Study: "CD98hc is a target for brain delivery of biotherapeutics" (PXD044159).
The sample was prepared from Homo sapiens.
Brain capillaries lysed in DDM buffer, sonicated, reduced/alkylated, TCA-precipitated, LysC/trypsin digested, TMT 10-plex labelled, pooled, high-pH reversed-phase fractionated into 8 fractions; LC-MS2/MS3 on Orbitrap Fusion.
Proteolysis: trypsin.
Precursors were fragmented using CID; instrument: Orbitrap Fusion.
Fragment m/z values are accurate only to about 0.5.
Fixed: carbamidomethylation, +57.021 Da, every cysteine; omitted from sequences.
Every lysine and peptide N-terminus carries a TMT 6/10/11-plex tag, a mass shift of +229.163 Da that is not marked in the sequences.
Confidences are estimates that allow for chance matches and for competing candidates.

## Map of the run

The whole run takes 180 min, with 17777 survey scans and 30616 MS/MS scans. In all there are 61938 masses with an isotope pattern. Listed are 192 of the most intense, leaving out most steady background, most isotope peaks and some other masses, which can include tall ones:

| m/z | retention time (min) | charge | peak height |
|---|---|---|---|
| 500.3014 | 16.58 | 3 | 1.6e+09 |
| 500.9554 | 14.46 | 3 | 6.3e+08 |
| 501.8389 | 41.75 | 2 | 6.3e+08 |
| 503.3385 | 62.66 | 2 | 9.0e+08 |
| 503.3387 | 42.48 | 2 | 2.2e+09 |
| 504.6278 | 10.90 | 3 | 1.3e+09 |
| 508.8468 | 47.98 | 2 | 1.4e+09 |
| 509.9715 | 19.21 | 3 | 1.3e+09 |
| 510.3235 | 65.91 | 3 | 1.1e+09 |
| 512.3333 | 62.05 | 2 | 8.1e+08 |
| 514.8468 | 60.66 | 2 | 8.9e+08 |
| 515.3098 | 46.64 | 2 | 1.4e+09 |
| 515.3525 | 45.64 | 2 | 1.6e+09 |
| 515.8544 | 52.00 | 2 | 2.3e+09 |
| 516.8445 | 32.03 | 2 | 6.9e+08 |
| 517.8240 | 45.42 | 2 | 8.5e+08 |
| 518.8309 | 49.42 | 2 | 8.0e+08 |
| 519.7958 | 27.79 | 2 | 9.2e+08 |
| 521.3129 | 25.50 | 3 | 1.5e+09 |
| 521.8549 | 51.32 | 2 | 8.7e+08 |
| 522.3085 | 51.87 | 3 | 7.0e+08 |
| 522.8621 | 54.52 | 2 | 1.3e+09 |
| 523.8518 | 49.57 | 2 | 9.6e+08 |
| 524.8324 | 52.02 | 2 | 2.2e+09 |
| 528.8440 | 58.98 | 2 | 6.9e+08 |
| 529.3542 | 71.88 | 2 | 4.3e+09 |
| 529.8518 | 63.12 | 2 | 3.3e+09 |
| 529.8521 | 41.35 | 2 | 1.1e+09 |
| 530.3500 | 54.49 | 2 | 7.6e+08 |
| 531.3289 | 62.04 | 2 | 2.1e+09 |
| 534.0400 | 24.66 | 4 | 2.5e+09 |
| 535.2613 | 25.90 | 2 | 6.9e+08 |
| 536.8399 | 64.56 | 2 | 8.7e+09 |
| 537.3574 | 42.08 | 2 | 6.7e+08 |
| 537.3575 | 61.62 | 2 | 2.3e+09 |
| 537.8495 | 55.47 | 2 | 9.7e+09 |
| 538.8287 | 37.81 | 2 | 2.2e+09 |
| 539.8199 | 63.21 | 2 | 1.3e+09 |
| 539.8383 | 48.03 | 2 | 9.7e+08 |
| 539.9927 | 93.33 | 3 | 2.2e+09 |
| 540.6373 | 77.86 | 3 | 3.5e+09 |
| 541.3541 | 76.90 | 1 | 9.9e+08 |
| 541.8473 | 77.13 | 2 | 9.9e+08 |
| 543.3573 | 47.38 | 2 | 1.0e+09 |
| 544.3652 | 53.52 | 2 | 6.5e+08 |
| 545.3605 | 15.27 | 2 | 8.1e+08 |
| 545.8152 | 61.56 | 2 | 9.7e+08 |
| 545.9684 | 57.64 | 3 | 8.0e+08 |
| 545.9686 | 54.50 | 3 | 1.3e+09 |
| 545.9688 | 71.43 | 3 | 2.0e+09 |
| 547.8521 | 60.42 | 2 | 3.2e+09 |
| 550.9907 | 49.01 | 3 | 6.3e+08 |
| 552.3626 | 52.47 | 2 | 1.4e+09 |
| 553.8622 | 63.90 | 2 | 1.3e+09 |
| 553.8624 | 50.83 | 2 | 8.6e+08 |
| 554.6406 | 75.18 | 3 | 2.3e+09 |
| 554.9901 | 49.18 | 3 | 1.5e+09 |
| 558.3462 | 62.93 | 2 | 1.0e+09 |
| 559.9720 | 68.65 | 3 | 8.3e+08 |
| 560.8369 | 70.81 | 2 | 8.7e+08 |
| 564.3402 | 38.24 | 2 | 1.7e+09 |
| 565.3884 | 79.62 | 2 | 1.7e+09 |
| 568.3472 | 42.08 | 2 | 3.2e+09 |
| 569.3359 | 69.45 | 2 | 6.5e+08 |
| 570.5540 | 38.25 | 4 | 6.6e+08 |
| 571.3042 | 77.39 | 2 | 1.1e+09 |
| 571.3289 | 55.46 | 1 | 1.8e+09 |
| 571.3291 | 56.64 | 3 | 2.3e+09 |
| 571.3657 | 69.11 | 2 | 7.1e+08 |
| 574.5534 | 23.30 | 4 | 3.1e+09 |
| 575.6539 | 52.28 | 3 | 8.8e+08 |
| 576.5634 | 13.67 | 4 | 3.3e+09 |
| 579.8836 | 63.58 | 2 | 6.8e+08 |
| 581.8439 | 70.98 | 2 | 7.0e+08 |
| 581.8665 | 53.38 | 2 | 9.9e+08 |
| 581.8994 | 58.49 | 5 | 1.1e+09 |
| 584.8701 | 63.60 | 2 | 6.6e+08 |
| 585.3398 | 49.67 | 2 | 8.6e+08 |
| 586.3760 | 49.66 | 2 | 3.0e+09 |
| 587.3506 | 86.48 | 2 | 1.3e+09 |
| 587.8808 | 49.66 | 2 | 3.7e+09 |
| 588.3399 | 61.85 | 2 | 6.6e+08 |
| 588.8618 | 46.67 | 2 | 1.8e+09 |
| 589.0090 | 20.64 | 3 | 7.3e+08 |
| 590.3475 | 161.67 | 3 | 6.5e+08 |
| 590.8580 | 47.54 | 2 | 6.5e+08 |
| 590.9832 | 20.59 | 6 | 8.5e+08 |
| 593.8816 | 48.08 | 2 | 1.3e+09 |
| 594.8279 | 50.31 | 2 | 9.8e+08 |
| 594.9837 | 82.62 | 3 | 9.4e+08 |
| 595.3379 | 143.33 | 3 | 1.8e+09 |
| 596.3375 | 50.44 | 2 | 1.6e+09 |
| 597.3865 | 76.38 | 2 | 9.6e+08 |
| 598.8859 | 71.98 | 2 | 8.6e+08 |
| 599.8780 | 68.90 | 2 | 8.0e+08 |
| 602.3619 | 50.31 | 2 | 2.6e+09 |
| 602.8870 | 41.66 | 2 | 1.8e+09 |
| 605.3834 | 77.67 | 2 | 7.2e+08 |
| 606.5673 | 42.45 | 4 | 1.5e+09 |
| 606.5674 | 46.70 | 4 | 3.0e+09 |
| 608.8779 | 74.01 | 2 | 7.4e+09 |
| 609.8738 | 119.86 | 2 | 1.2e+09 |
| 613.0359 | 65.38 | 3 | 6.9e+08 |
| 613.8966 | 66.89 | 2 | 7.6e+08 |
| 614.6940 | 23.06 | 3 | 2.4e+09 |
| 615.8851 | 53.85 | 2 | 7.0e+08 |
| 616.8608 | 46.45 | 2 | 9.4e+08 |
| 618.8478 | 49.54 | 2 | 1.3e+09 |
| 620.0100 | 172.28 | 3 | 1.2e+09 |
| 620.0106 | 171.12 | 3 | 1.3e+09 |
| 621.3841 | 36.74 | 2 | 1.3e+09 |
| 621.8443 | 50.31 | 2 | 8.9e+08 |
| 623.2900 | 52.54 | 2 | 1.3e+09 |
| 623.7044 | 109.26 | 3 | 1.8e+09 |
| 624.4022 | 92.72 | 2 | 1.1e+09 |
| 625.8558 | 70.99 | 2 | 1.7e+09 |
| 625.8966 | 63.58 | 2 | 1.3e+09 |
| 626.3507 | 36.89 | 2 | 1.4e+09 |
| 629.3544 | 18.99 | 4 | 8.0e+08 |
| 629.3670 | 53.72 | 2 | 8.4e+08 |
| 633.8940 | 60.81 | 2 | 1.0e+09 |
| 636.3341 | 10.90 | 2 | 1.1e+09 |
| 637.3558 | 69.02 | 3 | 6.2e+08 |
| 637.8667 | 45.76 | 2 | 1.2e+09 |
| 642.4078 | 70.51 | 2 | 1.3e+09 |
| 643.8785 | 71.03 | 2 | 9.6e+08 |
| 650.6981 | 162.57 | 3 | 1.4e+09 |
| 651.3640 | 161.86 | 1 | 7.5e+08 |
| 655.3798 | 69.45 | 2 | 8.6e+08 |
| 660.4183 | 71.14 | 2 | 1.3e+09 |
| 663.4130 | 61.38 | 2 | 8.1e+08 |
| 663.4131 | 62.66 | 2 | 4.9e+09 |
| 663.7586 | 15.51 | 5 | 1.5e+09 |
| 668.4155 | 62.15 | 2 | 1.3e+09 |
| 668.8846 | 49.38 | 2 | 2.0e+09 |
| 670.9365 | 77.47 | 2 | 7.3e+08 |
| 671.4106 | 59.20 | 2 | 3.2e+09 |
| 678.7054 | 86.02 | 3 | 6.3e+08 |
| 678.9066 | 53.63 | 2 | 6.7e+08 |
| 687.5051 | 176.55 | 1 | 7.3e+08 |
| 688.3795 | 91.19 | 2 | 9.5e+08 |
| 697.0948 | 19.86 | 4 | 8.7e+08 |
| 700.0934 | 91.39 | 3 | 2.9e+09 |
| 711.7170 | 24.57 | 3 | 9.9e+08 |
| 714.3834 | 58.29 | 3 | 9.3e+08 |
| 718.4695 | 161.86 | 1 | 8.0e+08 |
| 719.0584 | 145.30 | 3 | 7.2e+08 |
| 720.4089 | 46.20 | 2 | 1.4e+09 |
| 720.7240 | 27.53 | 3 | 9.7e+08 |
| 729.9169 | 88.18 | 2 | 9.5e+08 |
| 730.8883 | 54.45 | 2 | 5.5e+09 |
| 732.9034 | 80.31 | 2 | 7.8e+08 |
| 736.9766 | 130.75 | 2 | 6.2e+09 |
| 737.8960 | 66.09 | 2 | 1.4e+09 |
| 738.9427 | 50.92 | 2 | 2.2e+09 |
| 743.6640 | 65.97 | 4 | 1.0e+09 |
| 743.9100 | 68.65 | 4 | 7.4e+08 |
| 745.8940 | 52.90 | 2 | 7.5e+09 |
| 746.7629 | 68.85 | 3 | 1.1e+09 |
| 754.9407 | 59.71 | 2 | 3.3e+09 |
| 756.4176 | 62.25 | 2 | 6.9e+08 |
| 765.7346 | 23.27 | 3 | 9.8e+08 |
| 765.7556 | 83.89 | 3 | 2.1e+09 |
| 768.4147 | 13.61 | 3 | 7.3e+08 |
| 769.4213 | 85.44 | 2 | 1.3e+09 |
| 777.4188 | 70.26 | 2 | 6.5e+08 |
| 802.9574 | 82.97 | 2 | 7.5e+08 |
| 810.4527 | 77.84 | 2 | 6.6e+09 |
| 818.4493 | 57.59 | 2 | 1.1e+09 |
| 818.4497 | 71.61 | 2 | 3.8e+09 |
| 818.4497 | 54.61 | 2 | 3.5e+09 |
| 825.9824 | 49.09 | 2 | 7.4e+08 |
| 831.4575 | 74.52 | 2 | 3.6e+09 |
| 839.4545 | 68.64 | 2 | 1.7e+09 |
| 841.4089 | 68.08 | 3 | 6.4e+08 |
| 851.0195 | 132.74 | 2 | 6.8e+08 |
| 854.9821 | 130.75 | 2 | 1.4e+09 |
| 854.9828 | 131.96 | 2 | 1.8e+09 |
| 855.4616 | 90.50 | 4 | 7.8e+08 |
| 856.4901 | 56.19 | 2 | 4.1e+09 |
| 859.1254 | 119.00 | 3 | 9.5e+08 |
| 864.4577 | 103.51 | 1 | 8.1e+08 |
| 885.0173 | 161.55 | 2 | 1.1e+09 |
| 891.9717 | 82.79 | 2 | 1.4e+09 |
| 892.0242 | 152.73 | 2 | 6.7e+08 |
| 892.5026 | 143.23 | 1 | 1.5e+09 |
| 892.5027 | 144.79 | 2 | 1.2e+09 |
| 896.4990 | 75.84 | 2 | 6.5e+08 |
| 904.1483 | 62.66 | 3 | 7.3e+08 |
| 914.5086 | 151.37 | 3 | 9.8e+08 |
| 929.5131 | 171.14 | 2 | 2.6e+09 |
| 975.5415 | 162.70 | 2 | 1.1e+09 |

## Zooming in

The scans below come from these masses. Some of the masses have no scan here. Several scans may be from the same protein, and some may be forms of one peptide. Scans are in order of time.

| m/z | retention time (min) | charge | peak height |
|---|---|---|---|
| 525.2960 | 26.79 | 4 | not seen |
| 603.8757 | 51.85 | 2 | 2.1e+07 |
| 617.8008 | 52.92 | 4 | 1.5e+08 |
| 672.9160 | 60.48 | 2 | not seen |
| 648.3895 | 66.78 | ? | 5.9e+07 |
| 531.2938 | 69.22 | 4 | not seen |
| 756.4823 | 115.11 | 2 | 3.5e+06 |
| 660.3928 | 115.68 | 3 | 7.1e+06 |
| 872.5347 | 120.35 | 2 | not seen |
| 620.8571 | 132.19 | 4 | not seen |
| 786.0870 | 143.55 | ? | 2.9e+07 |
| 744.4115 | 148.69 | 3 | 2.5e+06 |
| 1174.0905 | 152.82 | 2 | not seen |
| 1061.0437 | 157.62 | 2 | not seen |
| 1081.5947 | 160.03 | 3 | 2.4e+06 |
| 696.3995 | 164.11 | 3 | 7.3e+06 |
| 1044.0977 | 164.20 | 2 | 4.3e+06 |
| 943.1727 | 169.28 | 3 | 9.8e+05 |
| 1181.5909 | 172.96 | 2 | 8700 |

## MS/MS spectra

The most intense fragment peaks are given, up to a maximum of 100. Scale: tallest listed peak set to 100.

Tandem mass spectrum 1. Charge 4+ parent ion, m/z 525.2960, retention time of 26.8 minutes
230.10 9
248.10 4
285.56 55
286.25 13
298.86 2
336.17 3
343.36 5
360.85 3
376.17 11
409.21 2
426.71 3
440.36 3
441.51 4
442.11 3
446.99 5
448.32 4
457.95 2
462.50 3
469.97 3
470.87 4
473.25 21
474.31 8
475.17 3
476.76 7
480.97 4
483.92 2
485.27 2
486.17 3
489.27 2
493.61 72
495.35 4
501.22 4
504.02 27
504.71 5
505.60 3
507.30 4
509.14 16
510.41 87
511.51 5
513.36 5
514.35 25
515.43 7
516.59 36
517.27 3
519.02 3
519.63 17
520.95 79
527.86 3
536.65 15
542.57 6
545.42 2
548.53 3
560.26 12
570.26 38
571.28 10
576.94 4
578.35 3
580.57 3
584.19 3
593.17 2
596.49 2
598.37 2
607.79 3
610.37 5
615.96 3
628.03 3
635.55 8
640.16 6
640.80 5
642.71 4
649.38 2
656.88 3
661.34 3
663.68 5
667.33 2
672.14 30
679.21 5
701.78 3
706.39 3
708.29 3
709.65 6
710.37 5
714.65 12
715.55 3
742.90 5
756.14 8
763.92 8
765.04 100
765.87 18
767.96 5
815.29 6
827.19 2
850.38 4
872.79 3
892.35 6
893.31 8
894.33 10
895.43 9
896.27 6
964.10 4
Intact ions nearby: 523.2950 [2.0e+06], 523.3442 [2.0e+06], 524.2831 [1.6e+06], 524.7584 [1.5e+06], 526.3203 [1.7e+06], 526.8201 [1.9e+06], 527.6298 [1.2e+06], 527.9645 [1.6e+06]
Fragment assignments: 376.17 (y1+); 473.25 (y2+); 570.26 (y3+); 285.56 (y3++); 493.61 (y8++); 509.14 (b9++); 714.65 (b14++); 765.04 (b15++); 520.95 (parent-H2O++++); 474.31 (y2+ isotope); 571.28 (y3+ isotope)
Putative IDs:
1. GPSGSASSRPGVSATPPK [confident, 99%]
From: Microtubule-associated protein 1S (MAP1S, Q66K74)

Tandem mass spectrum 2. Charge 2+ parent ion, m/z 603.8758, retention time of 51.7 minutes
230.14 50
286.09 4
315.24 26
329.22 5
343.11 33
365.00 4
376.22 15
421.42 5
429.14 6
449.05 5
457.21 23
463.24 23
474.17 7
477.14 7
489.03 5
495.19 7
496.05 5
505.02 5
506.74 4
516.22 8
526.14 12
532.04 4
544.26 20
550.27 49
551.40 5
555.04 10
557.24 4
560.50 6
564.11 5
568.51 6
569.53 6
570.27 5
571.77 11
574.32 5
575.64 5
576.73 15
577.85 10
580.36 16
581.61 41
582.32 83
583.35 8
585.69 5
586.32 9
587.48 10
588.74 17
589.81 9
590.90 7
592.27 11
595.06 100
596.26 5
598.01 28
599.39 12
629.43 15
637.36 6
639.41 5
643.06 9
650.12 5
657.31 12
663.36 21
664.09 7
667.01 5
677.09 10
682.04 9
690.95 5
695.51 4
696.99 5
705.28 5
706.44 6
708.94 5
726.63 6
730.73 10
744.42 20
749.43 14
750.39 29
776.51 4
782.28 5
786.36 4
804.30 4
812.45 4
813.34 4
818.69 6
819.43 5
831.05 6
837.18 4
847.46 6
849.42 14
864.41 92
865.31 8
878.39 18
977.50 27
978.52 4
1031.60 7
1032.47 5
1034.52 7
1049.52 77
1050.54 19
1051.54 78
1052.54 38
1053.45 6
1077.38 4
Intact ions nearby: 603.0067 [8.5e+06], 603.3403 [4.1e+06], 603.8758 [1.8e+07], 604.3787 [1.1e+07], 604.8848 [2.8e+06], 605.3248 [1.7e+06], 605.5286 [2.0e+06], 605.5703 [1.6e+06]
Fragment assignments: 376.22 (y1+); 463.24 (y2+); 550.27 (y3+); 663.36 (y4+); 750.39 (y5+); 864.41 (y6+); 343.11 (b1+); 457.21 (b2+); 544.26 (b3+); 657.31 (b4+); 744.42 (b5+); 847.46 (y6-NH3+); 639.41 (b4-H2O+); 315.24 (a1+); 429.14 (a2+); 516.22 (a3+); 595.06 (parent-H2O++); 551.40 (y3+ isotope); 865.31 (y6+ isotope)
Putative IDs:
1. INSLSSK [confident, 99%]
From: Leucine-rich glioma-inactivated protein 1 (LGI1, O95970)

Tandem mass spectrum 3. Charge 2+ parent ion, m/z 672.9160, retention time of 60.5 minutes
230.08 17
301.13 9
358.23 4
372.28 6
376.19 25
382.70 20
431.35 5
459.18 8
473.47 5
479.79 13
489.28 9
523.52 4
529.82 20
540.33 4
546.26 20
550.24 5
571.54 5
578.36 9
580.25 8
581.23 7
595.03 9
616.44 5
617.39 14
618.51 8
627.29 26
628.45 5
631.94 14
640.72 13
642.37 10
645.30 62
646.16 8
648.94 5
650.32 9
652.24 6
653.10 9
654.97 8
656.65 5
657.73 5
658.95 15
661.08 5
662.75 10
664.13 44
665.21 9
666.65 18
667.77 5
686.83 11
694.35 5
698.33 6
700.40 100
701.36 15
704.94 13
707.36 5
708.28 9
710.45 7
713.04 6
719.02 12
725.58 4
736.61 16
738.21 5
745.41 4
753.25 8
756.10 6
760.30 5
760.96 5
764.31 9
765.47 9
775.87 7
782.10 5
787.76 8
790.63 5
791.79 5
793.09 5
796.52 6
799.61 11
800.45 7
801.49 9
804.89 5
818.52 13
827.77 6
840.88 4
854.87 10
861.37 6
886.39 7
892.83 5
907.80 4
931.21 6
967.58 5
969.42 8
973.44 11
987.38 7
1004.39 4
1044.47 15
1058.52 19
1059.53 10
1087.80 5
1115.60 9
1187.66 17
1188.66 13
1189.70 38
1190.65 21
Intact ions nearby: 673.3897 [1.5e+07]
Fragment assignments: 376.19 (y1+); 489.28 (y2+); 700.40 (y4+); 799.61 (y5+); 886.39 (y6+); 973.44 (y7+); 1044.47 (y8+); 301.13 (b1+); 372.28 (b2+); 459.18 (b3+); 546.26 (b4+); 645.30 (b5+); 969.42 (b8+); 358.23 (y1-H2O+); 627.29 (b5-H2O+); 664.13 (parent-H2O++); 628.45 (b5-H2O+ isotope); 646.16 (b5+ isotope); 701.36 (y4+ isotope); 800.45 (y5+ isotope)
Putative IDs:
1. AASSVPNLK [confident, 99%]
From: Microtubule-associated protein 1S (MAP1S, Q66K74)

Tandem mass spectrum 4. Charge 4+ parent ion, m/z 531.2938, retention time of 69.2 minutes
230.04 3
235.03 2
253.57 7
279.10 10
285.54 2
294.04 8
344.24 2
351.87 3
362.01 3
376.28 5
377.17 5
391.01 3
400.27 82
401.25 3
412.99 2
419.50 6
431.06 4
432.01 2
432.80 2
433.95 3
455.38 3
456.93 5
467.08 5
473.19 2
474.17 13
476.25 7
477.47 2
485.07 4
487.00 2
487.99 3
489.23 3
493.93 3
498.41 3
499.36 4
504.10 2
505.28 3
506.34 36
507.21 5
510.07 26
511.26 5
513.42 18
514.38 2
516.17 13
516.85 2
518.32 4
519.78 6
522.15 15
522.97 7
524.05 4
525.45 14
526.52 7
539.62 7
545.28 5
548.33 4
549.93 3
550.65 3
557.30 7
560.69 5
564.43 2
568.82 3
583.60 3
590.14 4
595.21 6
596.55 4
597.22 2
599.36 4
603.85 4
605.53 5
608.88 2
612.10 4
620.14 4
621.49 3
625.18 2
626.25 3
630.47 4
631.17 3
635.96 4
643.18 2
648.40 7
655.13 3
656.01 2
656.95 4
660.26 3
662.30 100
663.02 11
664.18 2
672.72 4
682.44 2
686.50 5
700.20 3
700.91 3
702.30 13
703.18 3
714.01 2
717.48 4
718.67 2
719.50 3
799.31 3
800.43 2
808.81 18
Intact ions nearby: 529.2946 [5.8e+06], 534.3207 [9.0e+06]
Fragment assignments: 506.34 (y4+); 702.30 (y6+); 400.27 (y7++); 808.81 (b13++); 662.30 (b4+ or b10++); 507.21 (y4+ isotope); 703.18 (y6+ isotope)
Putative IDs:
1. GNNFNHISPIPPVPHPR [fairly confident, 95%]
From: Palmdelphin (PALMD, Q9NP74)

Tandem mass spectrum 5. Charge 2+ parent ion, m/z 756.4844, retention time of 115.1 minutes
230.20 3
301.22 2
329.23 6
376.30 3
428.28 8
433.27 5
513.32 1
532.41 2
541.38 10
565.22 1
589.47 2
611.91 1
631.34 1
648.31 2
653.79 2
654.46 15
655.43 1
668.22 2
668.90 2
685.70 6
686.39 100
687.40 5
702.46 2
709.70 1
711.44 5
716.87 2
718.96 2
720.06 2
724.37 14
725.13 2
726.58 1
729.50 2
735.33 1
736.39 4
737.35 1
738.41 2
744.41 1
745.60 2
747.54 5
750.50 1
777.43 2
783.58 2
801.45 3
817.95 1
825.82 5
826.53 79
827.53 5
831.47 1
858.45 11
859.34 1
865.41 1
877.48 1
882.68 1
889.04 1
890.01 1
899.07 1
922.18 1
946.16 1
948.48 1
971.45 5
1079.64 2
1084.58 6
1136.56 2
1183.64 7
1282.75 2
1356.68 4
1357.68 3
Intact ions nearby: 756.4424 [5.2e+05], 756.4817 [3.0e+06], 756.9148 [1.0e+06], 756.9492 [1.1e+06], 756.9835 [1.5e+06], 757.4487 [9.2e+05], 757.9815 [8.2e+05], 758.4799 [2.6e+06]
Fragment assignments: 376.30 (y1+); 433.27 (y2+); 686.39 (y5+); 801.45 (y6+); 858.45 (y7+); 971.45 (y8+); 1084.58 (y9+); 1183.64 (y10+); 329.23 (b1+); 428.28 (b2+); 541.38 (b3+); 654.46 (b4+); 711.44 (b5+); 826.53 (b6+); 1079.64 (b9+); 783.58 (y6-H2O+); 301.22 (a1+); 747.54 (parent-H2O++); 655.43 (b4+ isotope); 687.40 (y5+ isotope); 827.53 (b6+ isotope); 859.34 (y7+ isotope)
Putative IDs:
1. VVLLGDPGVGK [confident, 99%]
From: GTP-binding protein REM 1 (REM1, O75628)

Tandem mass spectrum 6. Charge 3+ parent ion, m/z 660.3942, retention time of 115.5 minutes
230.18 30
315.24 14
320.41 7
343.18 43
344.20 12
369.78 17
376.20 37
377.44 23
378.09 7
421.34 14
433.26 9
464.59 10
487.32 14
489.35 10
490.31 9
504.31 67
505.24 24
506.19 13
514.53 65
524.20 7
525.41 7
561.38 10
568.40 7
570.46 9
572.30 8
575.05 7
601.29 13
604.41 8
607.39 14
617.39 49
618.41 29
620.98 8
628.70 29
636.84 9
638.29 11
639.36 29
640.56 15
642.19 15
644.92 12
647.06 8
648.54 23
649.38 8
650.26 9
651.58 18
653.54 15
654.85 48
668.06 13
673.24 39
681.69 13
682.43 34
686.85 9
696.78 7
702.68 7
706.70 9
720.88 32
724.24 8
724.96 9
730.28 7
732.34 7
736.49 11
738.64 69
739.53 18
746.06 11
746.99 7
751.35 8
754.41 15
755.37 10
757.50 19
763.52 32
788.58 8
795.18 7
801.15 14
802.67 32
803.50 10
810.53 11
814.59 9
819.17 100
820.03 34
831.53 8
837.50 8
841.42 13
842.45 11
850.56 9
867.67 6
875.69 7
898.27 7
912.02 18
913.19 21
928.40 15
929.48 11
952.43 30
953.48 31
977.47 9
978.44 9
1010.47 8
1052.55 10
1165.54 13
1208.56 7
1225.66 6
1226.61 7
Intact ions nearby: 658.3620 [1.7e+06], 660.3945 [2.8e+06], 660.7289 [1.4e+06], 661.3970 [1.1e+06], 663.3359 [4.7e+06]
Fragment assignments: 376.20 (y1+); 504.31 (y2+); 617.39 (y3+); 754.41 (y4+); 841.42 (y5+); 421.34 (y5++); 928.40 (y6+); 514.53 (y7++); 572.30 (y8++); 706.70 (y11++); 819.17 (y13++); 343.18 (b1+); 568.40 (b3+); 639.36 (b4+); 837.50 (b6+); 1225.66 (b10+); 738.64 (b12++); 802.67 (b13++); 487.32 (y2-NH3+); 604.41 (b10-H2O++); 315.24 (a1+); 505.24 (y2+ isotope); 640.56 (b4+ isotope); 929.48 (y6+ isotope)
Putative IDs:
1. IPQAVVDVSSHLQK [confident, 99%]
From: Volume-regulated anion channel subunit LRRC8C (LRRC8C, Q8TDW0)

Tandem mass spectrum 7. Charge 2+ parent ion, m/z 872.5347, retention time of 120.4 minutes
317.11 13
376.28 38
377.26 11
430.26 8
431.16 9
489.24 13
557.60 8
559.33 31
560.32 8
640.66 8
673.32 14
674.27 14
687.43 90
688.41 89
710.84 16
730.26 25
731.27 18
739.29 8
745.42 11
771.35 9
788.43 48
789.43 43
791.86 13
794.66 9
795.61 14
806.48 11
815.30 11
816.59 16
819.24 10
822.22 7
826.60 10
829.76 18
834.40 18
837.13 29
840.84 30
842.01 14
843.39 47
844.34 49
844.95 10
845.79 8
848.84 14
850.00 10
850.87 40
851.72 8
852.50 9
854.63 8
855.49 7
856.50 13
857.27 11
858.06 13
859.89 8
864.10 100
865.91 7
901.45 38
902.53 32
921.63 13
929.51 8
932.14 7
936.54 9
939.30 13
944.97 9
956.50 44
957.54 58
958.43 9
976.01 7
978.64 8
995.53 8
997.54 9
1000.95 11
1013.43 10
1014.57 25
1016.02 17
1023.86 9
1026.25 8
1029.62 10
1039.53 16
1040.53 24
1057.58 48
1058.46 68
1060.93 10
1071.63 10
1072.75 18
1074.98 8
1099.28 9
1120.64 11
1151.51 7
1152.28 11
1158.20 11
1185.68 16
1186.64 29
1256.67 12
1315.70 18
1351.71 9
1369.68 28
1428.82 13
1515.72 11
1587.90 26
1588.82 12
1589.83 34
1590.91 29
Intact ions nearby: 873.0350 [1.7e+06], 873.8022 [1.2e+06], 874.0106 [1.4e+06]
Fragment assignments: 376.28 (y1+); 489.24 (y2+); 687.43 (y4+); 788.43 (y5+); 901.45 (y6+); 1014.57 (y7+); 1071.63 (y8+); 1185.68 (y9+); 317.11 (b1+); 430.26 (b2+); 559.33 (b3+); 673.32 (b4+); 730.26 (b5+); 843.39 (b6+); 956.50 (b7+); 1057.58 (b8+); 997.54 (y7-NH3+); 1039.53 (b8-H2O+); 1040.53 (b8-NH3+); 1351.71 (b11-NH3+); 377.26 (y1+ isotope); 560.32 (b3+ isotope)
Putative IDs:
1. SIENGLLTPTLK [confident, 99%]
From: Long-chain-fatty-acid--CoA ligase 5 (ACSL5, Q9ULC5)

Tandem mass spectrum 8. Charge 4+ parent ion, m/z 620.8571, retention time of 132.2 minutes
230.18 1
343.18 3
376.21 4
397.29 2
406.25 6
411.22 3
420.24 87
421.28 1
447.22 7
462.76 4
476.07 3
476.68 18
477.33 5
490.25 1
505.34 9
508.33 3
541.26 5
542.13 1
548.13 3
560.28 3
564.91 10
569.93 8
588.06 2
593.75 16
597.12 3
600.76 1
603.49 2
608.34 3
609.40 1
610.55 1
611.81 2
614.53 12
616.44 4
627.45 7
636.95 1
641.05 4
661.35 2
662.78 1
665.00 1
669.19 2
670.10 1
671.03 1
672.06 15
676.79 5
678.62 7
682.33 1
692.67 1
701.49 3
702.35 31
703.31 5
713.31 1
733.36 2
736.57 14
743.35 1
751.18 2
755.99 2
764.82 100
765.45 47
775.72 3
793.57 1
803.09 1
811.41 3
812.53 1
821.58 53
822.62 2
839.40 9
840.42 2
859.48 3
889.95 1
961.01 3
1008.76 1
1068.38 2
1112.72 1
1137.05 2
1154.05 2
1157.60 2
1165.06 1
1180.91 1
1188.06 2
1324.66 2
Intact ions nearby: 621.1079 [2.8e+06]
Fragment assignments: 376.21 (y1+); 447.22 (y2+); 560.28 (y3+); 859.48 (y6+); 508.33 (y7++); 564.91 (y8++); 614.53 (y9++); 672.06 (y10++); 736.57 (y11++); 764.82 (y12++); 821.58 (y13++); 593.75 (y14+++); 702.35 (b4+); 839.40 (b5+); 420.24 (b5++); 476.68 (b6++); 505.34 (b7++); 569.93 (b8++); 627.45 (b9++); 676.79 (b10++); 961.01 (b15++); 703.31 (b4+ isotope); 840.42 (b5+ isotope)
Putative IDs:
1. VFPEHIGEDVLRPAMLAK [confident, 99%]
From: KIF-binding protein (KIFBP, Q96EK5)

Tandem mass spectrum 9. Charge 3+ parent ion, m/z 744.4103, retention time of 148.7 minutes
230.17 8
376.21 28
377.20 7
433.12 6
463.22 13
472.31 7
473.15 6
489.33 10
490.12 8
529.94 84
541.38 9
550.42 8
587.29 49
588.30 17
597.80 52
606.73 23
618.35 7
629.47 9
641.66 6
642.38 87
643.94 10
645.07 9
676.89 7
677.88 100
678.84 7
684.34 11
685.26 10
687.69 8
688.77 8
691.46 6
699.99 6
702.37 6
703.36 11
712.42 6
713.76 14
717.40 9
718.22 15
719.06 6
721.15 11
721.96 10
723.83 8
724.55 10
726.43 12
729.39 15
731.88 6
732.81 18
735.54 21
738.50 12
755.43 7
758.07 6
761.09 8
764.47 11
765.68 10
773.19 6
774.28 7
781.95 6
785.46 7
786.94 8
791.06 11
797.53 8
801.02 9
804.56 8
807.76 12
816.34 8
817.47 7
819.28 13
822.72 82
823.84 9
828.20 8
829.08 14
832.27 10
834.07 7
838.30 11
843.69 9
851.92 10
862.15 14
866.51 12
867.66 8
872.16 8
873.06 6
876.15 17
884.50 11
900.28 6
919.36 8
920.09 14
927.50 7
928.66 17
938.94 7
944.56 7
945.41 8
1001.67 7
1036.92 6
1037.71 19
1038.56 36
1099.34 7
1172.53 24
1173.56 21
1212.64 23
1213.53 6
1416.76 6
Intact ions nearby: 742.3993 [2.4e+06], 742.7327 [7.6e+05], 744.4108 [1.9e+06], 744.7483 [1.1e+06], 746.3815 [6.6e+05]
Fragment assignments: 376.21 (y1+); 702.37 (y4+); 529.94 (y7++); 643.94 (y9++); 717.40 (y10++); 838.30 (y12++); 684.34 (b3+); 797.53 (b4+); 944.56 (b5+); 1172.53 (b7+); 822.72 (b11++); 472.31 (y2-H2O+); 829.08 (y12-H2O++); 927.50 (b5-NH3+); 677.88 (b9-H2O++); 587.29 (y3+ or y8++); 377.20 (y1+ isotope)
Putative IDs:
1. YYQLFLDSLRDPNK with an M+1 precursor [tentative, 45%]
2. YYQ[+0.9840]LFLDSLRDPNK [doubtful, 25%]
The extra dalton could be deamidation or an isotope peak.
From: KIF-binding protein (KIFBP, Q96EK5), if the peptide is right

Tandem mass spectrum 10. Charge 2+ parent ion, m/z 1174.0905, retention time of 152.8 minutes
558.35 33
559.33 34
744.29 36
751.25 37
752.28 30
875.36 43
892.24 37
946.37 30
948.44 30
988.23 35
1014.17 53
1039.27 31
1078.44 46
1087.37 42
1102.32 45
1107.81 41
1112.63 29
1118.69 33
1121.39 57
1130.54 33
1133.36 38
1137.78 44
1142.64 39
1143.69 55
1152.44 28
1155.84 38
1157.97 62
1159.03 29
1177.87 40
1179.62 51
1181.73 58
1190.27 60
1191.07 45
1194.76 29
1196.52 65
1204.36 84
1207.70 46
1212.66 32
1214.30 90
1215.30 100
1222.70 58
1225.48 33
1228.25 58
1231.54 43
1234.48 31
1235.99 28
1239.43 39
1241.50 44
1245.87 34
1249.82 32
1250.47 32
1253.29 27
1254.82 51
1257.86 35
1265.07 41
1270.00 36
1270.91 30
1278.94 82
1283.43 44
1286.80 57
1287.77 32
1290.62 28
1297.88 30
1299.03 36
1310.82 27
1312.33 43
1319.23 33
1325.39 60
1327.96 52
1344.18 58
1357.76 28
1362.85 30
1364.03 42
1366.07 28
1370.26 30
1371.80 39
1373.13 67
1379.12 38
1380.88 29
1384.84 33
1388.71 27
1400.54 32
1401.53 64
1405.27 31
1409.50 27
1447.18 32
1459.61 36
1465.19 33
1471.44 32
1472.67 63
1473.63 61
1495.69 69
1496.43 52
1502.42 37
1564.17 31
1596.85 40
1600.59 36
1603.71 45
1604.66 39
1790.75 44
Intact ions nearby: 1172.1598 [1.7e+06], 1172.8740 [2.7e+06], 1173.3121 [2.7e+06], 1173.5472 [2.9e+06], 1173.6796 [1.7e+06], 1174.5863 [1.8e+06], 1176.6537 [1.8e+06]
Fragment assignments: -
Putative IDs: not identified

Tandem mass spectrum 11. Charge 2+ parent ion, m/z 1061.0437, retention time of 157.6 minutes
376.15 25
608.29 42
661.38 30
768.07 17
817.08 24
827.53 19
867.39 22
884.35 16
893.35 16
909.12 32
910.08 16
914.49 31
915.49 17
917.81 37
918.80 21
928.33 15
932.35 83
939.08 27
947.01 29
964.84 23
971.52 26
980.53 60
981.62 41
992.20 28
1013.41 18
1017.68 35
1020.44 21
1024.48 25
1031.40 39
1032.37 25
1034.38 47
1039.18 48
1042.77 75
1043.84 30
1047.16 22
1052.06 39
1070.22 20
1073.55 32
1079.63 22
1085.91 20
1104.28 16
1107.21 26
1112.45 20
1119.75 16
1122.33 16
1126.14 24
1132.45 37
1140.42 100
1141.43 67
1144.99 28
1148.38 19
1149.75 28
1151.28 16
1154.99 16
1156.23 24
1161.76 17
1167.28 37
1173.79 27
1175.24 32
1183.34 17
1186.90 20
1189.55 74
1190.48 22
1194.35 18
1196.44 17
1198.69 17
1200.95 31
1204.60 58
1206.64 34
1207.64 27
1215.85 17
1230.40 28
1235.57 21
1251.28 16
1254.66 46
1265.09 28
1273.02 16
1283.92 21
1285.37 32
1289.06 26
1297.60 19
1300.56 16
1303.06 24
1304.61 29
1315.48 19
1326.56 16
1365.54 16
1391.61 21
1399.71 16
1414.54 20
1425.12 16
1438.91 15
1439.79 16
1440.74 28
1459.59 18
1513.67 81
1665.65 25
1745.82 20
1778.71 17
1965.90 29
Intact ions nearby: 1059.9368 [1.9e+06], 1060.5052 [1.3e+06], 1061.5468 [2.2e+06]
Fragment assignments: 376.15 (y1+); 608.29 (y3+); 971.52 (y6+); 1189.55 (y8+); 1304.61 (y9+); 1391.61 (y10+); 1665.65 (y12+); 1778.71 (y13+); 932.35 (b6+); 1079.63 (b7+); 1297.60 (b9+); 1513.67 (b11+); 1745.82 (b13+); 1024.48 (y7-H2O+); 914.49 (b6-H2O+); 1052.06 (parent-H2O++); 1190.48 (y8+ isotope)
Putative IDs:
1. LLNCSDFAFTDMTK [confident, 99%]
From: Vacuolar protein sorting-associated protein 33B (VPS33B, Q9H267)

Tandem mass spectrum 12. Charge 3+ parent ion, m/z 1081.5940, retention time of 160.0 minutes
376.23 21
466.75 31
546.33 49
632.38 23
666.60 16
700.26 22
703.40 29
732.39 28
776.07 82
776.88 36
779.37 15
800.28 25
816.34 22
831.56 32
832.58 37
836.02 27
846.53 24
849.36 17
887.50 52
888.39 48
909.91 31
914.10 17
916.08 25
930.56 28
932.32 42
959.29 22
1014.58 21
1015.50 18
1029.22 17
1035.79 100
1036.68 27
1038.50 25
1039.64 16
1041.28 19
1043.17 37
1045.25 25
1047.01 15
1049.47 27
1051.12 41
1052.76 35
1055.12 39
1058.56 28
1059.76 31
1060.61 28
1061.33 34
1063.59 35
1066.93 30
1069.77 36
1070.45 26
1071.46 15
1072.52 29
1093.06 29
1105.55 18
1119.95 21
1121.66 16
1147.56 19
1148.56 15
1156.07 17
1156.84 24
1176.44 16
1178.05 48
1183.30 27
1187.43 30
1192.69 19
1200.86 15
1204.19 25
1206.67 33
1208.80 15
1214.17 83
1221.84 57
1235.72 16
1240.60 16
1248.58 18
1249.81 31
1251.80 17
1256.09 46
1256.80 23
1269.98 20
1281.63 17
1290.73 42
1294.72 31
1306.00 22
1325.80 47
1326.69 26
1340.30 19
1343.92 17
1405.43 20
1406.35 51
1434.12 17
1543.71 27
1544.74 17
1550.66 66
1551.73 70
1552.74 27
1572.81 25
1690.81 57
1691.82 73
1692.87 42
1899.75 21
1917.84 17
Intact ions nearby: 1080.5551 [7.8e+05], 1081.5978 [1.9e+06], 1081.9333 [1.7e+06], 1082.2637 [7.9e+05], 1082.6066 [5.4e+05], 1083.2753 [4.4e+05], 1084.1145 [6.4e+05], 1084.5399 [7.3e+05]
Fragment assignments: 376.23 (y1+); 546.33 (y3+); 732.39 (y5+); 831.56 (y6+); 930.56 (y7+); 1058.56 (y8+); 1325.80 (y11+); 1572.81 (y13+); 1055.12 (y18++); 1105.55 (y19++); 1156.07 (y20++); 1214.17 (y21++); 1406.35 (y24++); 932.32 (b6+); 466.75 (b6++); 779.37 (b12++); 836.02 (b13++); 916.08 (b14++); 1917.84 (b15+); 959.29 (b15++); 1093.06 (b18++); 1206.67 (b20++); 1256.09 (b21++); 1434.12 (b25++); 800.28 (b5-NH3+); 1340.30 (b23-H2O++)
Putative IDs:
1. SDTQRDTTPLNVLCSPGIQVVSVGIK [confident, 99%]
From: Collagen alpha-1(VI) chain (COL6A1, P12109)

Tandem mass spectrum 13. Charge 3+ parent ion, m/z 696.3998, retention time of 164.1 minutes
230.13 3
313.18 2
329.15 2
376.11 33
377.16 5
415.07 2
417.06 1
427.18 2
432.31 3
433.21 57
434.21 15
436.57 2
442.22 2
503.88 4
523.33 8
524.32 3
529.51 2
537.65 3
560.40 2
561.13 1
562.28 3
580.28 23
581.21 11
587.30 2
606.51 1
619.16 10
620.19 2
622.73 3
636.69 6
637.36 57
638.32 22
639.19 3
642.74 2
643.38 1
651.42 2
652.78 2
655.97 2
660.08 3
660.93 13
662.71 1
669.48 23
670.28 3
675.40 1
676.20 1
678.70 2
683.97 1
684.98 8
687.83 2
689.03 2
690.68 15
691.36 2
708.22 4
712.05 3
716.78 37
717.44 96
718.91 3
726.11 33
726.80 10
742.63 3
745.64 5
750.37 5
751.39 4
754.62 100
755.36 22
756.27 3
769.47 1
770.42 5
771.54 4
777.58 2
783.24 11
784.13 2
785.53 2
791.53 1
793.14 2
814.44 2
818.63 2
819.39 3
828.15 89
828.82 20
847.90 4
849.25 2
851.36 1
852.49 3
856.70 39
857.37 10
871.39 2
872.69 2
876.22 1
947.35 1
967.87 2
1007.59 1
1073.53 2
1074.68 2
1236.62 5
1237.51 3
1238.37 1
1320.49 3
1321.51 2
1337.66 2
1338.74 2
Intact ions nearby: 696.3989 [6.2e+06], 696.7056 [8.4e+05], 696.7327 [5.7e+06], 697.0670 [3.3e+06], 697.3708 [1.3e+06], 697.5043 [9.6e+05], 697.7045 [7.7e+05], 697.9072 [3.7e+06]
Fragment assignments: 376.11 (y1+); 433.21 (y2+); 580.28 (y3+); 637.36 (y4+); 750.37 (y5+); 442.22 (b2+); 770.42 (b5+); 1073.53 (b8+); 1236.62 (b9+); 669.48 (b10++); 726.11 (b11++); 754.62 (b12++); 828.15 (b13++); 856.70 (b14++); 562.28 (y3-H2O+); 716.78 (b11-H2O++); 619.16 (b9++ or y4-H2O+); 690.68 (parent-H2O+++); 377.16 (y1+ isotope); 434.21 (y2+ isotope); 581.21 (y3+ isotope); 638.32 (y4+ isotope); 1074.68 (b8+ isotope); 1237.51 (b9+ isotope)
Putative IDs:
1. VLSQLTSDYTIGFGK [confident, 99%]
From: Integrin beta-4 (ITGB4, P16144)

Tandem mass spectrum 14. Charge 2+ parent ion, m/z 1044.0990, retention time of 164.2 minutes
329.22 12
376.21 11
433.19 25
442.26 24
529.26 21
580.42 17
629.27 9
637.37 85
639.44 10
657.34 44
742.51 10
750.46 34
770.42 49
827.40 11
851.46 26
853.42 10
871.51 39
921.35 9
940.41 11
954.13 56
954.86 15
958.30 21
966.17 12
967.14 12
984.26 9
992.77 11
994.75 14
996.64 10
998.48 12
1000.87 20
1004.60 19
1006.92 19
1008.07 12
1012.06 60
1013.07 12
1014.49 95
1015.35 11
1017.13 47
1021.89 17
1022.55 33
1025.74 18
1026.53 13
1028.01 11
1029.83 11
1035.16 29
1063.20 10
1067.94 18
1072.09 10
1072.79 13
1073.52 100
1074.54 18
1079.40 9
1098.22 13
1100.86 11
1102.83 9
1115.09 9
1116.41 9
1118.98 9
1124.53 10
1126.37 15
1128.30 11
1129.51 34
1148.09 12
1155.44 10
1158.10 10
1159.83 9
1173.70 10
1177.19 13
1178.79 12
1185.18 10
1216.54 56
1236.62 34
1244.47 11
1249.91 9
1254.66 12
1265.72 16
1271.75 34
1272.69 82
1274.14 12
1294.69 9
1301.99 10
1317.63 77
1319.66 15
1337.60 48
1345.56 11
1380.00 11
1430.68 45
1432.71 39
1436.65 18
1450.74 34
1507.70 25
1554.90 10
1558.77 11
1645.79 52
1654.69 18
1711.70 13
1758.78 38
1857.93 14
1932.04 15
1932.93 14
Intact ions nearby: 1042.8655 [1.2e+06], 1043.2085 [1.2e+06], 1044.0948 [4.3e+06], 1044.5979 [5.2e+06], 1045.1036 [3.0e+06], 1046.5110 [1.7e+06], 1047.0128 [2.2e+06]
Same neutral mass as scan 13, at another charge and at about the same time. Shared peaks include scan 13's b5+, b8+, b9+, y1+, y2+, y3+, y4+ and y5+.
Fragment assignments: 376.21 (y1+); 433.19 (y2+); 580.42 (y3+); 637.37 (y4+); 750.46 (y5+); 851.46 (y6+); 1014.49 (y7+); 1129.51 (y8+); 1216.54 (y9+); 1317.63 (y10+); 1430.68 (y11+); 1558.77 (y12+); 1645.79 (y13+); 1758.78 (y14+); 329.22 (b1+); 442.26 (b2+); 529.26 (b3+); 657.34 (b4+); 770.42 (b5+); 871.51 (b6+); 1073.52 (b8+); 1236.62 (b9+); 1337.60 (b10+); 1450.74 (b11+); 1507.70 (b12+); 1654.69 (b13+); 1711.70 (b14+); 853.42 (b6-H2O+); 940.41 (b7-H2O+); 1319.66 (b10-H2O+); 1432.71 (b11-H2O+); 629.27 (a4+); 742.51 (a5+); 1035.16 (parent-H2O++); 1015.35 (y7+ isotope); 1074.54 (b8+ isotope)
Putative IDs:
1. VLSQLTSDYTIGFGK [fairly confident, 90%]
From: Integrin beta-4 (ITGB4, P16144)

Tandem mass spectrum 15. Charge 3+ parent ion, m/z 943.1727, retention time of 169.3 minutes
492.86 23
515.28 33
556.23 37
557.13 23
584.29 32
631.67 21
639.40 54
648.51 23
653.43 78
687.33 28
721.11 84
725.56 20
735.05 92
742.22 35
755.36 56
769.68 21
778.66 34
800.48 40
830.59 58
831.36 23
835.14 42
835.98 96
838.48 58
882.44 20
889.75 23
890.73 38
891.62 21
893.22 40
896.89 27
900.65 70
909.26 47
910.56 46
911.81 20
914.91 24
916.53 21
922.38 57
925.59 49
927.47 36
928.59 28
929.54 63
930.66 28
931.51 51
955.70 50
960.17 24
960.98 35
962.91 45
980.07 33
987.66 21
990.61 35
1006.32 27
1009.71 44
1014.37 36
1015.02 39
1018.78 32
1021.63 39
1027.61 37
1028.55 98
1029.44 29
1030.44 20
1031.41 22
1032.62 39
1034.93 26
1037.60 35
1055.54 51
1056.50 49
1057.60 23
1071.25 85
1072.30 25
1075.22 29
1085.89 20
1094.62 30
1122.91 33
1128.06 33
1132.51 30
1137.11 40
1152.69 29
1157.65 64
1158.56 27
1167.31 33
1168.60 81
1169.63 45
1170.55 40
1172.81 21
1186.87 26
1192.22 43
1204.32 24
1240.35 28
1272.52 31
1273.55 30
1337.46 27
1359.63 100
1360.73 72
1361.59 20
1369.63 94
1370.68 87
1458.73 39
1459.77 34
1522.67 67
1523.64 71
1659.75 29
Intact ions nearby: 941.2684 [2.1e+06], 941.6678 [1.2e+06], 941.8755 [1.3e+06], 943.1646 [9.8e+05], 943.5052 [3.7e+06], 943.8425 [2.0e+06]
Fragment assignments: 687.33 (y6+); 800.48 (y7+); 929.54 (y8+); 1028.55 (y9+); 1157.65 (y10+); 1359.63 (y12+); 1522.67 (y13+); 1659.75 (y14+); 830.59 (y14++); 922.38 (y16++); 556.23 (b3+); 927.47 (b6+); 492.86 (b7++); 1055.54 (b8+); 1168.60 (b9+); 653.43 (b10++); 735.05 (b11++); 778.66 (b12++); 835.98 (b13++); 900.65 (b14++); 1014.37 (b16++); 1071.25 (b17++); 930.66 (y8+ isotope); 1029.44 (y9+ isotope); 1158.56 (y10+ isotope); 1169.63 (b9+ isotope); 1360.73 (y12+ isotope); 1523.64 (y13+ isotope)
Putative IDs:
1. NLVWNAGALHYSDEVEIIQGLTR [confident, 99%]
From: Collagen alpha-1(VI) chain (COL6A1, P12109)

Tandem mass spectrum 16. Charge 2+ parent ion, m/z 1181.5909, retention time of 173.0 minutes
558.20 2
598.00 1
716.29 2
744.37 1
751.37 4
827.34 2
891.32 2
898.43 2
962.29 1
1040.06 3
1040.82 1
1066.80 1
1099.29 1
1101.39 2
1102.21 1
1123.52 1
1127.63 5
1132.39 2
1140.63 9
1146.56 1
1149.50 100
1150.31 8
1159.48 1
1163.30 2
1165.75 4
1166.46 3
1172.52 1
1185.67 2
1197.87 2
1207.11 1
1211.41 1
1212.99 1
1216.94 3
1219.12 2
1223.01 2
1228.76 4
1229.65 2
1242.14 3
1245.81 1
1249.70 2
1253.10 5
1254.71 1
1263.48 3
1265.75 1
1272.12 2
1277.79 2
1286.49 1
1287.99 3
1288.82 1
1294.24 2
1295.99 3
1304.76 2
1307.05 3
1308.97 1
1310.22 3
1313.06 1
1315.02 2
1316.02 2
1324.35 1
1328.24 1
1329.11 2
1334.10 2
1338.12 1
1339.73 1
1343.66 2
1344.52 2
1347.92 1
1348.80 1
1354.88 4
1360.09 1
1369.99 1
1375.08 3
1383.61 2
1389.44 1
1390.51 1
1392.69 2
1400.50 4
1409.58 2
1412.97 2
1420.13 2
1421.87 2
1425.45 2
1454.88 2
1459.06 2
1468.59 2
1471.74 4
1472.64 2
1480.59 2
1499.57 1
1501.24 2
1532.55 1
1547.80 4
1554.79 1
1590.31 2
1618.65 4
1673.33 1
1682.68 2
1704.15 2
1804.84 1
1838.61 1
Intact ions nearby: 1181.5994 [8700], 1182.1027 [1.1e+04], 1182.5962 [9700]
Fragment assignments: 751.37 (y6+); 1400.50 (y13+); 1471.74 (y14+); 1618.65 (y15+); 1682.68 (b14+); 1383.61 (y13-NH3+); 1149.50 (a9+); 1472.64 (y14+ isotope)
Putative IDs:
1. SLQWM[+15.9949]AGGTFTGEALQYTR [fairly confident, 90%]
From: Collagen alpha-1(VI) chain (COL6A1, P12109)

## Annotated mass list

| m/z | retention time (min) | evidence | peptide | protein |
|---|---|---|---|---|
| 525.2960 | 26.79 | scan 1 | GPSGSASSRPGVSATPPK | MAP1S |
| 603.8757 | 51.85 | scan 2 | INSLSSK | LGI1 |
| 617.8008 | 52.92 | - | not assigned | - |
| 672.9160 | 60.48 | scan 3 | AASSVPNLK | MAP1S |
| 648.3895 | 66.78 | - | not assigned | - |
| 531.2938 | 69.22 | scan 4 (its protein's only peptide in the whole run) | GNNFNHISPIPPVPHPR | PALMD (rests on one peptide) |
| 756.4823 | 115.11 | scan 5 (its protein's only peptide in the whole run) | VVLLGDPGVGK | REM1 (rests on one peptide) |
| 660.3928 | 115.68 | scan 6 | IPQAVVDVSSHLQK | LRRC8C |
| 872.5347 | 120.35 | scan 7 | SIENGLLTPTLK | ACSL5 |
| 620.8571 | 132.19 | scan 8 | VFPEHIGEDVLRPAMLAK | KIFBP |
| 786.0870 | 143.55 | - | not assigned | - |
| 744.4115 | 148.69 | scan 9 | YYQLFLDSLRDPNK with an M+1 precursor (only a guess) | KIFBP, if the peptide is right |
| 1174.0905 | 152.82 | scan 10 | not assigned | - |
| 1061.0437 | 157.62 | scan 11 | LLNCSDFAFTDMTK | VPS33B |
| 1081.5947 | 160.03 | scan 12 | SDTQRDTTPLNVLCSPGIQVVSVGIK | COL6A1 |
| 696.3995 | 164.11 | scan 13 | VLSQLTSDYTIGFGK | ITGB4 |
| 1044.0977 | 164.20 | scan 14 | VLSQLTSDYTIGFGK | ITGB4 |
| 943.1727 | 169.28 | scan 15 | NLVWNAGALHYSDEVEIIQGLTR | COL6A1 |
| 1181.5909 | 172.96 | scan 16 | SLQWM[+15.9949]AGGTFTGEALQYTR | COL6A1 |

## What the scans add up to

- Scans 1 and 3: 2 peptides of Microtubule-associated protein 1S (MAP1S, Q66K74). These scans cover residues 544-552 and 927-944 of its 1059 residues.
- Scans 12, 15 and 16: 3 peptides of Collagen alpha-1(VI) chain (COL6A1, P12109). These scans cover residues 83-105, 693-711 and 732-757 of its 1028 residues.